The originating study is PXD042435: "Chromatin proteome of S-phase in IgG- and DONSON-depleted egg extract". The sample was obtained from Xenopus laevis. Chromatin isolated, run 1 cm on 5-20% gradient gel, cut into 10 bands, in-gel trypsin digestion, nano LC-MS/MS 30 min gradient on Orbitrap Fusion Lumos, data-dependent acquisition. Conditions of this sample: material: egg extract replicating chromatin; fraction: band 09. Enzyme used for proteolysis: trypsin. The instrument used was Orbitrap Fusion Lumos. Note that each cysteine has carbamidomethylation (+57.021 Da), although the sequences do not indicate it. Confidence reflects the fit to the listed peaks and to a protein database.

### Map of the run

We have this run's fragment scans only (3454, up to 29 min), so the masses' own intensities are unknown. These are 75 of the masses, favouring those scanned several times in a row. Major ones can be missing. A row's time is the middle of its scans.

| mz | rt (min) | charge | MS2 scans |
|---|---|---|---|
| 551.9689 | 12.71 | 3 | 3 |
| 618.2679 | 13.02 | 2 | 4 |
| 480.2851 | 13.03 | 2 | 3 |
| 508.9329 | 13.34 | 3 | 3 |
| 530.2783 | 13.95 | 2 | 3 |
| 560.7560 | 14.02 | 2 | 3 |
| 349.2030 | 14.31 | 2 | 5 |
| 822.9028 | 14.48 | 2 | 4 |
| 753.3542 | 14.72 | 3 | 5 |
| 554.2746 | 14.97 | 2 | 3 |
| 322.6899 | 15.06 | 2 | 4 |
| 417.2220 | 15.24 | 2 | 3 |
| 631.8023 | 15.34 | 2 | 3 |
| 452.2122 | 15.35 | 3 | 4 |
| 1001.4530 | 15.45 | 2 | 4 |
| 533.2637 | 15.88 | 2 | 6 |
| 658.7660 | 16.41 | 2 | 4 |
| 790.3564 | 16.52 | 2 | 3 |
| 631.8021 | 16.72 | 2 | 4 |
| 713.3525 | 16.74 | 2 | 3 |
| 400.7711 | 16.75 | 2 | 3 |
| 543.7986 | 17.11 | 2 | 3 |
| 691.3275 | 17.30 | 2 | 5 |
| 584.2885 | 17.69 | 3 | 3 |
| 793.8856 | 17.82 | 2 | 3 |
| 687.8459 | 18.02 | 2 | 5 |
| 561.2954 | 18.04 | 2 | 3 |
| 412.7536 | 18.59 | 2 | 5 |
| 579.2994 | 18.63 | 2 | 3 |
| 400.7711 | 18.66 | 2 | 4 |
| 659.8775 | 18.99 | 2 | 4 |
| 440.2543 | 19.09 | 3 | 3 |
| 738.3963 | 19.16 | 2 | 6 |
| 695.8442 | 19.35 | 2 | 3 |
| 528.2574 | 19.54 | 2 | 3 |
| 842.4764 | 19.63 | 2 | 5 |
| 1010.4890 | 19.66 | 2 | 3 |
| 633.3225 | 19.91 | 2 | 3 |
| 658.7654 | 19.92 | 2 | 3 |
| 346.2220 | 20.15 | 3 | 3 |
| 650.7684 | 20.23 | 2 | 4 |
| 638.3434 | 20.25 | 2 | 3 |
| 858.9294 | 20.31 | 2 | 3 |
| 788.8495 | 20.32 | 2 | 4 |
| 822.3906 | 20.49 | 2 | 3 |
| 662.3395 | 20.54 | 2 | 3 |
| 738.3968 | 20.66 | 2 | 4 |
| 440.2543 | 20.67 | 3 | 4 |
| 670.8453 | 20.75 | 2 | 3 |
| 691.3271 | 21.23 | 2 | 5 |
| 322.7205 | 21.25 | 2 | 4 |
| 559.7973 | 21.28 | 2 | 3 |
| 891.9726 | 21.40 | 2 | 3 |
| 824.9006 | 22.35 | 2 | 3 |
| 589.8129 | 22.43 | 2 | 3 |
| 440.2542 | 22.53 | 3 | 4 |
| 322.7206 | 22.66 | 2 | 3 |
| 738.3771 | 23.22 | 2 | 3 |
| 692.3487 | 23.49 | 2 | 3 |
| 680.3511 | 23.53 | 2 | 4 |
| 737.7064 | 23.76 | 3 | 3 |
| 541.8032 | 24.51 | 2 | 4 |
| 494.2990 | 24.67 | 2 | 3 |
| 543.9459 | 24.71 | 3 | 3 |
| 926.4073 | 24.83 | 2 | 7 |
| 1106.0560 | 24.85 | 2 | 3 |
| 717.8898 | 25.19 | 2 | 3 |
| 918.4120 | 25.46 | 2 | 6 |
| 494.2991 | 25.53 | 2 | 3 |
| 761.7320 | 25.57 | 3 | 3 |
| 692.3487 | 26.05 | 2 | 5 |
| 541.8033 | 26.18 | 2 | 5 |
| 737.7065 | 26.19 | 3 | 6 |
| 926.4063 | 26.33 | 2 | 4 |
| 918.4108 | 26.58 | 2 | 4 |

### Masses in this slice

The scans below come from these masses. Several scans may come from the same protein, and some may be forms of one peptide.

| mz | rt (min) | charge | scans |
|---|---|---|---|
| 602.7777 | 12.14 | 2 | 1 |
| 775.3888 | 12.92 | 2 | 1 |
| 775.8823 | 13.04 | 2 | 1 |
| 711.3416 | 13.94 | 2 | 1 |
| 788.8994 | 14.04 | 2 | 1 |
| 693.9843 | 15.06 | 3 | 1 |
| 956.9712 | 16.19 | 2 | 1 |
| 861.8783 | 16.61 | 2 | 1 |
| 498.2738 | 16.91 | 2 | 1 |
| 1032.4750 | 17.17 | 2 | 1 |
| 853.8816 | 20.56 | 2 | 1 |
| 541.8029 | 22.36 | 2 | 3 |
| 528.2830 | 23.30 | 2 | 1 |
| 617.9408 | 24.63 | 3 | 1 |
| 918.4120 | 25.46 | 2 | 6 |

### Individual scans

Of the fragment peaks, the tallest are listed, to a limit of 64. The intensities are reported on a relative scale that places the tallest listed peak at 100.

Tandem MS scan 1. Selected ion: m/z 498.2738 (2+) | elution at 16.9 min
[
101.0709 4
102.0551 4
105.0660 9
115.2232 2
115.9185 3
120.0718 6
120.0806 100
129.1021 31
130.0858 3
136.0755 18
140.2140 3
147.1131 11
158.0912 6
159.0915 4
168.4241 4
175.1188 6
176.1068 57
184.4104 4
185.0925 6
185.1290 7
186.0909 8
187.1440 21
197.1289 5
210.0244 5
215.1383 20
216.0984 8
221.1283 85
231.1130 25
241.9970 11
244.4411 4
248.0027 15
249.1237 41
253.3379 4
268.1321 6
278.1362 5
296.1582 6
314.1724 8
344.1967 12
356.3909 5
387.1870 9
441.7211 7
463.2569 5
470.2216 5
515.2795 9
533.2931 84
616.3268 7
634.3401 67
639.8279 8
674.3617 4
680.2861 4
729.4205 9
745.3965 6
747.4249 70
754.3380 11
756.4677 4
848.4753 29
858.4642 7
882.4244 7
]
Ions assigned: F immonium at 120.0806 | y1-H2O at 129.1021 | y1-NH3 at 130.0858 | y1 at 147.1131 | int(PS) at 185.0925 | int(TI-CO) at 187.1440 | int(TI-H2O) at 197.1289 | int(TI) at 215.1383 | a2 at 221.1283 | b2-H2O at 231.1130 | b2 at 249.1237 | b3-H2O at 344.1967 | int(TPST) at 387.1870 | b4 at 463.2569 | y5-H2O at 515.2795 | y5 at 533.2931 | y6-H2O at 616.3268 | y6 at 634.3401 | y7-H2O at 729.4205 | y7 at 747.4249 | y8 at 848.4753
Leading candidate: FTITPSTTK (near certain)
Source protein: F-actin-capping protein subunit alpha (capza2.S, A0A974DAF0)

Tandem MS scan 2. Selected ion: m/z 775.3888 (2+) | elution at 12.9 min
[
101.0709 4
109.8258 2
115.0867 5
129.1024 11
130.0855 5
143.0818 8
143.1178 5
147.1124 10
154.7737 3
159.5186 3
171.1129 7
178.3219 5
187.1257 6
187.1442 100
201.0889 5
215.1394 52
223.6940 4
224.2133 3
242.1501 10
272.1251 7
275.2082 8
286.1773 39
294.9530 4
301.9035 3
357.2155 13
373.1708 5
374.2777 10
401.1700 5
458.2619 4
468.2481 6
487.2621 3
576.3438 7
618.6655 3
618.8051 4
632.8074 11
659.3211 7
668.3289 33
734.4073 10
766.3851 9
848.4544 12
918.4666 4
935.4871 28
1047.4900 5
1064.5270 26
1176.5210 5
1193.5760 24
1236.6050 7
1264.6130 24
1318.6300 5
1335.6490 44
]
Ions assigned: int(AA-CO) at 115.0867 | y1-H2O at 129.1024 | y1-NH3 at 130.0855 | int(AA) at 143.0818 | y1 at 147.1124 | a2 at 187.1442 | int(AE) at 201.0889 | b2 at 215.1394 | int(AAE) at 272.1251 | y2 at 275.2082 | b3 at 286.1773 | b4 at 357.2155 | y3 at 374.2777 | int(AAEE) at 401.1700 | y9++ at 468.2481 | y5 at 576.3438 | y12++ at 632.8074 | y13-H2O++ at 659.3211 | y13++ at 668.3289 | y7 at 734.4073 | precursor-H2O++ at 766.3851 | y8 at 848.4544 | y9-NH3 at 918.4666 | y9 at 935.4871 | y10-NH3 at 1047.4900 | y10 at 1064.5270 | b12 at 1176.5210 | y11 at 1193.5760 | y12 at 1264.6130 | y13-NH3 at 1318.6300 | y13 at 1335.6490
Leading candidate: TIAAEESNGTSDVKK (near certain)
Source protein: Regulator of chromosome condensation (rcc1, P25183)

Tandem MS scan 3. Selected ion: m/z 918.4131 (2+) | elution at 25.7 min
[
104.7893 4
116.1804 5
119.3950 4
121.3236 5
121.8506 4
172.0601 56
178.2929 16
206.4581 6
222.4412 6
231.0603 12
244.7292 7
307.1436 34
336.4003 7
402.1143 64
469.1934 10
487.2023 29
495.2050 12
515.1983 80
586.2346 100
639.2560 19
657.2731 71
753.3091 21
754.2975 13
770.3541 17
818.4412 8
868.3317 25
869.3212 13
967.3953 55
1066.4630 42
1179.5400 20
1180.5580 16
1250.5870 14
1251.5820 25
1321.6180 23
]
Ions assigned: b1 at 172.0601 | int(DD) at 231.0603 | y2 at 307.1436 | b3 at 402.1143 | a4 at 487.2023 | y4 at 495.2050 | b4 at 515.1983 | b5 at 586.2346 | y6 at 639.2560 | b6 at 657.2731 | y7 at 753.3091 | b7 at 770.3541 | y8 at 868.3317 | y9 at 967.3953 | y10 at 1066.4630 | y11 at 1179.5400 | y12 at 1250.5870 | y13 at 1321.6180
Leading candidate: [Acetyl]-EDDIAALVVDNGSGMCK (near certain)
Source protein: Actin, cytoplasmic 1 (actb, O93400)

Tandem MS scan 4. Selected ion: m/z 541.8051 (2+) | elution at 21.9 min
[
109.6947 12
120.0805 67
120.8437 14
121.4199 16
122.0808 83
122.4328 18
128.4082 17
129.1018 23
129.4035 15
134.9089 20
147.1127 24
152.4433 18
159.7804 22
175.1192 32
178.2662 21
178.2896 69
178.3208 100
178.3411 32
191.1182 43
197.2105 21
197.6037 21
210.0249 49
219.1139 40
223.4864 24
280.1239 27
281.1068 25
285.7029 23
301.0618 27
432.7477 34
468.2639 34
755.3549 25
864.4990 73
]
Ions assigned: no ion series assigned
Leading candidate: no reliable match

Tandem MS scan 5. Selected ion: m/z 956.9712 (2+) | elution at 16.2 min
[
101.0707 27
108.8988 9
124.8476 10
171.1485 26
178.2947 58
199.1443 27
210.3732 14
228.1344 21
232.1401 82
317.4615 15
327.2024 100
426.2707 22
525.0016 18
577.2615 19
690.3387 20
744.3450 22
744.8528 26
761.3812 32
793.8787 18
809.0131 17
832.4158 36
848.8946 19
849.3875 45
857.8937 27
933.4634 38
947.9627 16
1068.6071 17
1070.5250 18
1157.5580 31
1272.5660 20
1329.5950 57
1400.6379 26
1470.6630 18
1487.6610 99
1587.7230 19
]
Ions assigned: Q immonium at 101.0707 | a2 at 171.1485 | b2 at 199.1443 | int(VQ) at 228.1344 | y2 at 232.1401 | b3 at 327.2024 | b4 at 426.2707 | y5 at 577.2615 | y6 at 690.3387 | y15++ at 744.3450 | y15++ isotope at 744.8528 | y7 at 761.3812 | y16++ at 793.8787 | y8 at 832.4158 | y17-H2O++ at 848.8946 | y17-NH3++ at 849.3875 | y17++ at 857.8937 | y9 at 933.4634 | precursor-H2O++ at 947.9627 | y10 at 1070.5250 | y11 at 1157.5580 | y12 at 1272.5660 | y13 at 1329.5950 | y14 at 1400.6379 | y15-NH3 at 1470.6630 | y15 at 1487.6610
Leading candidate: VVQVSAGDSHTAALTEDGR (near certain)
Source protein: Regulator of chromosome condensation (rcc1, P25183)

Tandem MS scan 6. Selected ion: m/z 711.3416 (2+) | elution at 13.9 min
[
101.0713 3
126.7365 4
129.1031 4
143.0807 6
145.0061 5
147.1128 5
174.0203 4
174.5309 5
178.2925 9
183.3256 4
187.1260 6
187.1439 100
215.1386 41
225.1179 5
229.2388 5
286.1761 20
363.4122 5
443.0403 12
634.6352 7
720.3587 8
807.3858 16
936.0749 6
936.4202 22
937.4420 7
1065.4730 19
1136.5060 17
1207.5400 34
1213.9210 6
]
Against scan 2, the neutral mass is about 128.09 Da lighter. Shared peaks include scan 2's b2, b3 and y1. Moved by the same mass: scan 2's y8 to 720.3587 (y7 here), y9 to 807.3858 (y8 here), y10 to 936.4202 (y9 here), y11 to 1065.4730 (y10 here), y12 to 1136.5060 (y11 here).
Ions assigned: y1-H2O at 129.1031 | int(AA) at 143.0807 | y1 at 147.1128 | a2 at 187.1439 | b2 at 215.1386 | b3 at 286.1761 | y7 at 720.3587 | y8 at 807.3858 | y9 at 936.4202 | y10 at 1065.4730 | y11 at 1136.5060 | y12 at 1207.5400
Leading candidate: TIAAEESNGTSDVK (near certain)
Source protein: Regulator of chromosome condensation (rcc1, P25183)

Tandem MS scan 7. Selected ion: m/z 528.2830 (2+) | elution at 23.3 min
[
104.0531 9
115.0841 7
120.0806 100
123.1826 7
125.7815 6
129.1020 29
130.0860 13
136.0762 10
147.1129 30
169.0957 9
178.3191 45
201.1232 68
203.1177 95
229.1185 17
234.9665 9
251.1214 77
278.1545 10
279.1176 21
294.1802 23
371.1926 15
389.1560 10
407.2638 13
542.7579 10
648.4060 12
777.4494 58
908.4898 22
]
Ions assigned: M immonium at 104.0531 | F immonium at 120.0806 | y1-H2O at 129.1020 | y1-NH3 at 130.0860 | y1 at 147.1129 | a2 at 251.1214 | b2 at 279.1176 | y2 at 294.1802 | int(EQI) at 371.1926 | y3 at 407.2638 | y5 at 648.4060 | y6 at 777.4494 | y7 at 908.4898
Leading candidate: FMEQIIFK (near certain)
Source protein: Actin-related protein 3-A (actr3-a, Q801P7)

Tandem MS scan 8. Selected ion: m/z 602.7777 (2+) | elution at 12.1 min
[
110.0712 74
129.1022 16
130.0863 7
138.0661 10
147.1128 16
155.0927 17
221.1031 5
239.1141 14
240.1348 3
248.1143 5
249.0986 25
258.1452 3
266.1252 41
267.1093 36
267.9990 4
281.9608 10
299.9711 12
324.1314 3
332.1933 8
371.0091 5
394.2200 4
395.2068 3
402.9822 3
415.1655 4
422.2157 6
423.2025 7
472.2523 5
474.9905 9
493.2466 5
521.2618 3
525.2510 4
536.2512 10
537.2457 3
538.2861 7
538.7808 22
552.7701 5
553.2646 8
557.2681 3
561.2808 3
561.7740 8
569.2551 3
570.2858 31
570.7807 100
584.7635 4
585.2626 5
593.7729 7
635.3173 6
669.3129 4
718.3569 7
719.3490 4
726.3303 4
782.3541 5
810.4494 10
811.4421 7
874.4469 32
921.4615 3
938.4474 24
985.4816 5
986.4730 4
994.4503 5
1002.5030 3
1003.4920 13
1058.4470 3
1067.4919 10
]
Ions assigned: no ion series assigned
Leading candidate: none found

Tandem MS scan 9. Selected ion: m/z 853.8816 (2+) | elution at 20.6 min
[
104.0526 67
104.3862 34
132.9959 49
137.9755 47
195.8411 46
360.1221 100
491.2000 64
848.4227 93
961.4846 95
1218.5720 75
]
Ions assigned: M immonium at 104.0526 | b3 at 360.1221 | y7 at 848.4227 | y8 at 961.4846 | y10 at 1218.5720
Leading candidate: [Acetyl]-ADMEEQLSDDEKVR (very likely)
Source protein: F-actin-capping protein subunit alpha (capza2.S, A0A974DAF0)

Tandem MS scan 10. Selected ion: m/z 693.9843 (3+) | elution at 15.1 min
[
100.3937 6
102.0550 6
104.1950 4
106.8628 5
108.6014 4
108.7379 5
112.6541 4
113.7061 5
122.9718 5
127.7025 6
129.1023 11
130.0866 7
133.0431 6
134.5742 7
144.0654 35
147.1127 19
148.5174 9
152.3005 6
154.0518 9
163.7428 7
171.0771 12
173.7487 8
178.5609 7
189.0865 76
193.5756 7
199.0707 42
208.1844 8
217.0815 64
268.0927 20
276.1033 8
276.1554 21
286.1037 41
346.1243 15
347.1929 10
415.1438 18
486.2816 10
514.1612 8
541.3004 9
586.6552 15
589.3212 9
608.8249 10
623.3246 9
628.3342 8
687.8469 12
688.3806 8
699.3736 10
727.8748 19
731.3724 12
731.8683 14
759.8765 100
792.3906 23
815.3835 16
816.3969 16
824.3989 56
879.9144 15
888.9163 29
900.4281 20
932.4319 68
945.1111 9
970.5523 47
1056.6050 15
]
Ions assigned: E immonium at 102.0550 | y1-H2O at 129.1023 | y1-NH3 at 130.0866 | y1 at 147.1127 | a2 at 189.0865 | b2-H2O at 199.0707 | b2 at 217.0815 | int(M[Oxidation]Q) at 276.1033 | y2 at 276.1554 | b3-H2O at 286.1037 | int(SEE) at 346.1243 | y3 at 347.1929 | b4-H2O at 415.1438 | y10-NH3++ at 541.3004 | y5 at 589.3212 | y11++ at 623.3246 | y12++ at 687.8469 | y6 at 688.3806 | y14-CH4SO++ at 727.8748 | y13++ at 731.3724 | y13++ isotope at 731.8683 | y14++ at 759.8765 | y15-H2O++ at 815.3835 | y15++ at 824.3989 | y16-H2O++ at 879.9144 | y16++ at 888.9163 | y17++ at 932.4319 | y9 at 970.5523
Leading candidate: DTSEEGSEM[Oxidation]QPGKVELAEK (near certain)
Source protein: Regulator of chromosome condensation (rcc1, P25183)

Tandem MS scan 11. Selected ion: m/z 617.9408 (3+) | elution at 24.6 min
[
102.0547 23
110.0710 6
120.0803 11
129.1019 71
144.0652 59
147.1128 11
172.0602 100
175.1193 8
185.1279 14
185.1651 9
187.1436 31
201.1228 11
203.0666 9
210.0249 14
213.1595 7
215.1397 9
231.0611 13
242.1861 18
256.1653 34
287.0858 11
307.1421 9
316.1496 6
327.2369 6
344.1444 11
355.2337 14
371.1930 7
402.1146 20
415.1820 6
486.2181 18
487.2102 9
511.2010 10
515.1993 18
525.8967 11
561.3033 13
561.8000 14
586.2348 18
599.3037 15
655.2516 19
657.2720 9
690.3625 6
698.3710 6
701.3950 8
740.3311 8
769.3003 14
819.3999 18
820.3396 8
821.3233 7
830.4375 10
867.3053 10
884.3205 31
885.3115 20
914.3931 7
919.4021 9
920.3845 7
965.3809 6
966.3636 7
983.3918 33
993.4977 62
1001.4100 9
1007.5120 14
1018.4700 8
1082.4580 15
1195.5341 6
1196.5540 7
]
Compared with scan 3, this peptide measures about 15.99 Da heavier. The peaks in common include that scan's b1, b3, b4, b5, b6 and y2. Moved by the same mass: that scan's y4 to 511.2010, y6 to 655.2516, y7 to 769.3003, y8 to 884.3205, y9 to 983.3918.
Ions assigned: E immonium at 102.0547 | y1-H2O at 129.1019 | a1 at 144.0652 | y1 at 147.1128 | b1 at 172.0602 | int(IAA) at 256.1653 | b2 at 287.0858 | y2 at 307.1421 | int(DDI) at 344.1444 | int(AALV) at 355.2337 | int(DIAA) at 371.1930 | b3 at 402.1146 | int(DDIA) at 415.1820 | y4 at 511.2010 | b4 at 515.1993 | b5 at 586.2348 | y6 at 655.2516 | b6 at 657.2720 | y7 at 769.3003 | y8-NH3 at 867.3053 | y8 at 884.3205 | y9-H2O at 965.3809 | y9-NH3 at 966.3636 | y9 at 983.3918 | y10 at 1082.4580 | y11 at 1195.5341
Leading candidate: [Acetyl]-EDDIAALVVDNGSGM[Oxidation]CK (near certain)
Source protein: Actin, cytoplasmic 1 (actb, O93400)

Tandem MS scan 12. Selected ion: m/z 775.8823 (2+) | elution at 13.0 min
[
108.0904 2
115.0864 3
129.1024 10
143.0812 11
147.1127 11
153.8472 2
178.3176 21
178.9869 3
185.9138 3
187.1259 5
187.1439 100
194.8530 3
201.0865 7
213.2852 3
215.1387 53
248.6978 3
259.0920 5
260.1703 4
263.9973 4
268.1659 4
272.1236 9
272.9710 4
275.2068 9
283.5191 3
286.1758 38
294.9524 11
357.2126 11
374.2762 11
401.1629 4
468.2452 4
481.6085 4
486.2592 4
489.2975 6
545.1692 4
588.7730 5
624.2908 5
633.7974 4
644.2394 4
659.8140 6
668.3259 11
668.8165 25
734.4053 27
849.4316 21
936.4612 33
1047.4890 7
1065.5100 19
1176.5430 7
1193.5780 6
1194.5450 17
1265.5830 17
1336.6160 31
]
Compared with scan 2, this peptide measures about 0.99 Da heavier. Shared peaks include scan 2's b2, b3, b4, y1, y2, y3 and y7. Shifted by that mass: scan 2's y8 to 849.4316, y9 to 936.4612, y10 to 1065.5100, y11 to 1194.5450, y12 to 1265.5830.
Ions assigned: int(AA-CO) at 115.0864 | y1-H2O at 129.1024 | int(AA) at 143.0812 | y1 at 147.1127 | a2 at 187.1439 | int(AE) at 201.0865 | b2 at 215.1387 | int(EE) at 259.0920 | b3-H2O at 268.1659 | int(AAE) at 272.1236 | y2 at 275.2068 | b3 at 286.1758 | b4 at 357.2126 | y3 at 374.2762 | int(AAEE) at 401.1629 | b5-H2O at 468.2452 | b5 at 486.2592 | y4 at 489.2975 | y11-H2O++ at 588.7730 | y12-H2O++ at 624.2908 | y13-H2O++ at 659.8140 | y13++ at 668.8165 | y7 at 734.4053 | y8 at 849.4316 | y9 at 936.4612 | y10-H2O at 1047.4890 | y10 at 1065.5100 | y11-H2O at 1176.5430 | y11 at 1194.5450 | y12 at 1265.5830 | y13 at 1336.6160
Leading candidate: TIAAEESN[Deamidated]GTSDVKK (near certain)
Source protein: Regulator of chromosome condensation (rcc1, P25183)

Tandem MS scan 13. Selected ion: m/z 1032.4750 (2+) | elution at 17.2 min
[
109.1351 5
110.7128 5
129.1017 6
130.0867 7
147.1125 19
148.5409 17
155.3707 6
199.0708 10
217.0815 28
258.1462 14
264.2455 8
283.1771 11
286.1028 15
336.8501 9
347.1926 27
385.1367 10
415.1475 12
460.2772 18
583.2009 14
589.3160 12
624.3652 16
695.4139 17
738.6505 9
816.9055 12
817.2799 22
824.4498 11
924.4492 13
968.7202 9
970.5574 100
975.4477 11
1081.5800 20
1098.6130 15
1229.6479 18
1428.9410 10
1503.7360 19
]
Against scan 10, this peptide measures about 16.00 Da lighter. The peaks in common include that scan's b2, y1, y3, y5 and y9. Shifted by that mass, divided by the ion's charge: scan 10's y17++ to 924.4492.
Ions assigned: y1-H2O at 129.1017 | y1-NH3 at 130.0867 | y1 at 147.1125 | b2-H2O at 199.0708 | b2 at 217.0815 | y2-H2O at 258.1462 | int(PGK) at 283.1771 | b3-H2O at 286.1028 | y3 at 347.1926 | b4-H2O at 415.1475 | y4 at 460.2772 | y5 at 589.3160 | b8-H2O at 817.2799 | y17++ at 924.4492 | y9 at 970.5574 | y10-NH3 at 1081.5800 | y10 at 1098.6130 | y11 at 1229.6479
Leading candidate: DTSEEGSEMQPGKVELAEK (very likely)
Source protein: Regulator of chromosome condensation (rcc1, P25183)

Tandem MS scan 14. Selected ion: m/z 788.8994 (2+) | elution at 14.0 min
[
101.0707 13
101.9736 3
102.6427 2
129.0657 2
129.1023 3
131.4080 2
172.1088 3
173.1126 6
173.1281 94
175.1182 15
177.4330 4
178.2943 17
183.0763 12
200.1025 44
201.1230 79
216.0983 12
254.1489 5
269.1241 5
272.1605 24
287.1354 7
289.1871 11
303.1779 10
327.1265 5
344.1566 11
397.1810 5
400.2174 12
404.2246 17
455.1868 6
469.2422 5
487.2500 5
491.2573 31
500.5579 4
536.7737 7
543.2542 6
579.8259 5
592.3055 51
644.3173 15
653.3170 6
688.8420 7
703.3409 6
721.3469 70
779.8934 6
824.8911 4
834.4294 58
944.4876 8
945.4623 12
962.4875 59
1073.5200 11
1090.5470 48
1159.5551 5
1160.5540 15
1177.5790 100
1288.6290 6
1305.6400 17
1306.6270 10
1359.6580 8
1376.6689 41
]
Ions assigned: Q immonium at 101.0707 | int(AQ-CO) at 172.1088 | a2 at 173.1281 | y1 at 175.1182 | int(AQ) at 200.1025 | b2 at 201.1230 | int(QS) at 216.0983 | b3-H2O at 254.1489 | int(AQS-H2O) at 269.1241 | b3 at 272.1605 | int(AQS) at 287.1354 | y2 at 303.1779 | int(QSQ) at 344.1566 | b4 at 400.2174 | y3 at 404.2246 | b5-H2O at 469.2422 | b5 at 487.2500 | y4 at 491.2573 | y9-H2O++ at 536.7737 | y5 at 592.3055 | y11-H2O++ at 644.3173 | y11++ at 653.3170 | y12++ at 688.8420 | y6-H2O at 703.3409 | y6 at 721.3469 | precursor-H2O++ at 779.8934 | y7 at 834.4294 | y8-H2O at 944.4876 | y8-NH3 at 945.4623 | y8 at 962.4875 | y9-NH3 at 1073.5200 | y9 at 1090.5470 | y10-NH3 at 1160.5540 | y10 at 1177.5790 | y11 at 1305.6400 | y12-NH3 at 1359.6580 | y12 at 1376.6689
Leading candidate: TVAQSQQLETSTQR (near certain)
Source protein: Replication factor C subunit 3 (rfc3.L, Q4QQP4)

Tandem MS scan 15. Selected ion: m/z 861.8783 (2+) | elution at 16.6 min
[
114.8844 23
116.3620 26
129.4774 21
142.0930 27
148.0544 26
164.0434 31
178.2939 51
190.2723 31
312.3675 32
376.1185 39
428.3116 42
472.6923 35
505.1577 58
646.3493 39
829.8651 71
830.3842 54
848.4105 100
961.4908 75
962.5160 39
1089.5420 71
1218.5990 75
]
Against scan 9, this peptide measures about 15.99 Da heavier. Recurring here: that scan's y7, y8 and y10. Moved by the same mass: that scan's b3 to 376.1185.
Ions assigned: b3 at 376.1185 | b4 at 505.1577 | y5 at 646.3493 | y7-H2O at 830.3842 | y7 at 848.4105 | y8 at 961.4908 | y9 at 1089.5420 | y10 at 1218.5990
Leading candidate: [Acetyl]-ADM[Oxidation]EEQLSDDEKVR (very likely)
Source protein: F-actin-capping protein subunit alpha (capza2.S, A0A974DAF0)

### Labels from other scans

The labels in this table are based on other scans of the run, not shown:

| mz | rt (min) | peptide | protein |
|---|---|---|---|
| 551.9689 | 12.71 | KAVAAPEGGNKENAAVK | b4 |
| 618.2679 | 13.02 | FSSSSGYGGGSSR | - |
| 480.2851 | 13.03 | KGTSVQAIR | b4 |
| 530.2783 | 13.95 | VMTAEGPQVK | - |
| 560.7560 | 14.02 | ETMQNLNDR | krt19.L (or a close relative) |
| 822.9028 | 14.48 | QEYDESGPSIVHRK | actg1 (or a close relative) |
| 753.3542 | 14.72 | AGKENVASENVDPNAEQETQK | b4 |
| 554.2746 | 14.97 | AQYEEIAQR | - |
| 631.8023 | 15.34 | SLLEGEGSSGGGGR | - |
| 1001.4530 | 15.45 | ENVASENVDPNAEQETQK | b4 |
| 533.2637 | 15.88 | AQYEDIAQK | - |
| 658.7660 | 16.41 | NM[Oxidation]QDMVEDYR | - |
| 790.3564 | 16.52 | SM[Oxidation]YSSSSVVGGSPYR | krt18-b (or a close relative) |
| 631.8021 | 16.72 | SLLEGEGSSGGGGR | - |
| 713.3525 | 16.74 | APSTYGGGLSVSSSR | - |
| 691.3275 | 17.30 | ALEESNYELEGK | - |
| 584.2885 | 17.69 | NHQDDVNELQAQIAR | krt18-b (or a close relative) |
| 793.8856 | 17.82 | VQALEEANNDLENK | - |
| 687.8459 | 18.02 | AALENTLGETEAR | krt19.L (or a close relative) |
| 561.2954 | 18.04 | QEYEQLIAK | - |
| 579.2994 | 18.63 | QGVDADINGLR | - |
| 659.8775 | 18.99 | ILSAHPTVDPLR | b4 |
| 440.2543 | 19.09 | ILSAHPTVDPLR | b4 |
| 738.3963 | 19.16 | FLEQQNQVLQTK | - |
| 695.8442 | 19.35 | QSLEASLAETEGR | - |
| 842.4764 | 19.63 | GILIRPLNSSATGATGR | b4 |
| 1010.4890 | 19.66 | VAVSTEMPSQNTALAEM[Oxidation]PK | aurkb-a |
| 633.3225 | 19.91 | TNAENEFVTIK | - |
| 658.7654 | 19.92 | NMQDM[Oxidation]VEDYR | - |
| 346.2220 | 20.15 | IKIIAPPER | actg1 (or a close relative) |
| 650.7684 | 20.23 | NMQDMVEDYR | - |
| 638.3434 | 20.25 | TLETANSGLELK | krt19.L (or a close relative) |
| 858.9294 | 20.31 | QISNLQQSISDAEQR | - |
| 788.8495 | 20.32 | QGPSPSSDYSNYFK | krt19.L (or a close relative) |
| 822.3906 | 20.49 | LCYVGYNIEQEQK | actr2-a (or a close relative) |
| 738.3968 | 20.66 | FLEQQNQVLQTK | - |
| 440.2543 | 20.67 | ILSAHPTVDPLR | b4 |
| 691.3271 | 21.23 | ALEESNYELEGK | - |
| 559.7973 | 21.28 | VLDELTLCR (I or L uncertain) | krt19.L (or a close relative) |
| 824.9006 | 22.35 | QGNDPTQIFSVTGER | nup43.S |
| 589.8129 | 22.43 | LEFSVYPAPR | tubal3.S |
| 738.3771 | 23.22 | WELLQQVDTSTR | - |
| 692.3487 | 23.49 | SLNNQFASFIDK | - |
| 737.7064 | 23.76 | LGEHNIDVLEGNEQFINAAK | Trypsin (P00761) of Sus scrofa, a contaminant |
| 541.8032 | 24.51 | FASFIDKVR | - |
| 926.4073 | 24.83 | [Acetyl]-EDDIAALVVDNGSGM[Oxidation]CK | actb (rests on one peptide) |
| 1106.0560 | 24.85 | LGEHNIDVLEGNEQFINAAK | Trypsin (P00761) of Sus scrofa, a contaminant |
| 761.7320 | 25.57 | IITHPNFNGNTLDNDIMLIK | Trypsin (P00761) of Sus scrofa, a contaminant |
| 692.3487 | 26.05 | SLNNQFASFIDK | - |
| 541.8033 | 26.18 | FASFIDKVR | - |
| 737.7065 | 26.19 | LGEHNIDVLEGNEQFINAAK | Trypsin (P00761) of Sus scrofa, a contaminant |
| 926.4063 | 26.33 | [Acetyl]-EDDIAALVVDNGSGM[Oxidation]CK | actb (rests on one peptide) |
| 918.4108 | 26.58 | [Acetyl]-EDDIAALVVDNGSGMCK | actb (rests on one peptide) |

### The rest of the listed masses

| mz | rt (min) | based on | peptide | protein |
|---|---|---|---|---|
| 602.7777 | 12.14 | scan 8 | not assigned | - |
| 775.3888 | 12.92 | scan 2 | TIAAEESNGTSDVKK | rcc1 |
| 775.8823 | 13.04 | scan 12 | TIAAEESN[Deamidated]GTSDVKK | rcc1 |
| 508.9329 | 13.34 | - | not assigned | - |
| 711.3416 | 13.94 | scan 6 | TIAAEESNGTSDVK | rcc1 |
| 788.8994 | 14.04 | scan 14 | TVAQSQQLETSTQR | rfc3.L |
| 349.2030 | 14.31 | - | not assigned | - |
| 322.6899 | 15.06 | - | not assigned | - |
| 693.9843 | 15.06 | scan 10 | DTSEEGSEM[Oxidation]QPGKVELAEK | rcc1 |
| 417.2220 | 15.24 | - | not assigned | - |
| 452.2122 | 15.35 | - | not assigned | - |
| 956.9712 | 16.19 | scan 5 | VVQVSAGDSHTAALTEDGR | rcc1 |
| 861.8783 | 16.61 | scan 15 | [Acetyl]-ADM[Oxidation]EEQLSDDEKVR | capza2.S |
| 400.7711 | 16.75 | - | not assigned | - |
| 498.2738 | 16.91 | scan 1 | FTITPSTTK | capza2.S |
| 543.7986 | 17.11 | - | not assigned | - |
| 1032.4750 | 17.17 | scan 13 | DTSEEGSEMQPGKVELAEK | rcc1 |
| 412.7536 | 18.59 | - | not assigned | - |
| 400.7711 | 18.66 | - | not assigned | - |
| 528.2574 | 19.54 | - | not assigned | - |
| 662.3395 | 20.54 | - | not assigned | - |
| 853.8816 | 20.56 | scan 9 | [Acetyl]-ADMEEQLSDDEKVR | capza2.S |
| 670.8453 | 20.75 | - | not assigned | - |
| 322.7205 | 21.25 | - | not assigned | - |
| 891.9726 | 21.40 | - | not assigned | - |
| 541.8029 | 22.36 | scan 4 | not assigned | - |
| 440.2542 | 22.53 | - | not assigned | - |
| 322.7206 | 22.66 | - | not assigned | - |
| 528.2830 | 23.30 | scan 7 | FMEQIIFK | actr3-a |
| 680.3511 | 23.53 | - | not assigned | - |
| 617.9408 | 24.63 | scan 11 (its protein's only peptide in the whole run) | [Acetyl]-EDDIAALVVDNGSGM[Oxidation]CK | actb (rests on one peptide) |
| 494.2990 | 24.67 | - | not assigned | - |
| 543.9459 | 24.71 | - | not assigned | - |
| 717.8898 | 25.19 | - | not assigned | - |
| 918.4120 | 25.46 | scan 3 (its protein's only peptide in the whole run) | [Acetyl]-EDDIAALVVDNGSGMCK | actb (rests on one peptide) |
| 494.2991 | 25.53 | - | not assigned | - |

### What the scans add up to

- Scans 1, 9 and 15: 2 peptides of F-actin-capping protein subunit alpha (capza2.S, A0A974DAF0). These scans cover residues 14-27 and 191-199 of its 298 residues.
- Scans 2, 5, 6, 10, 12 and 13: 4 peptides of Regulator of chromosome condensation (rcc1, P25183). These scans cover residues 10-24 and 108-145 of its 424 residues.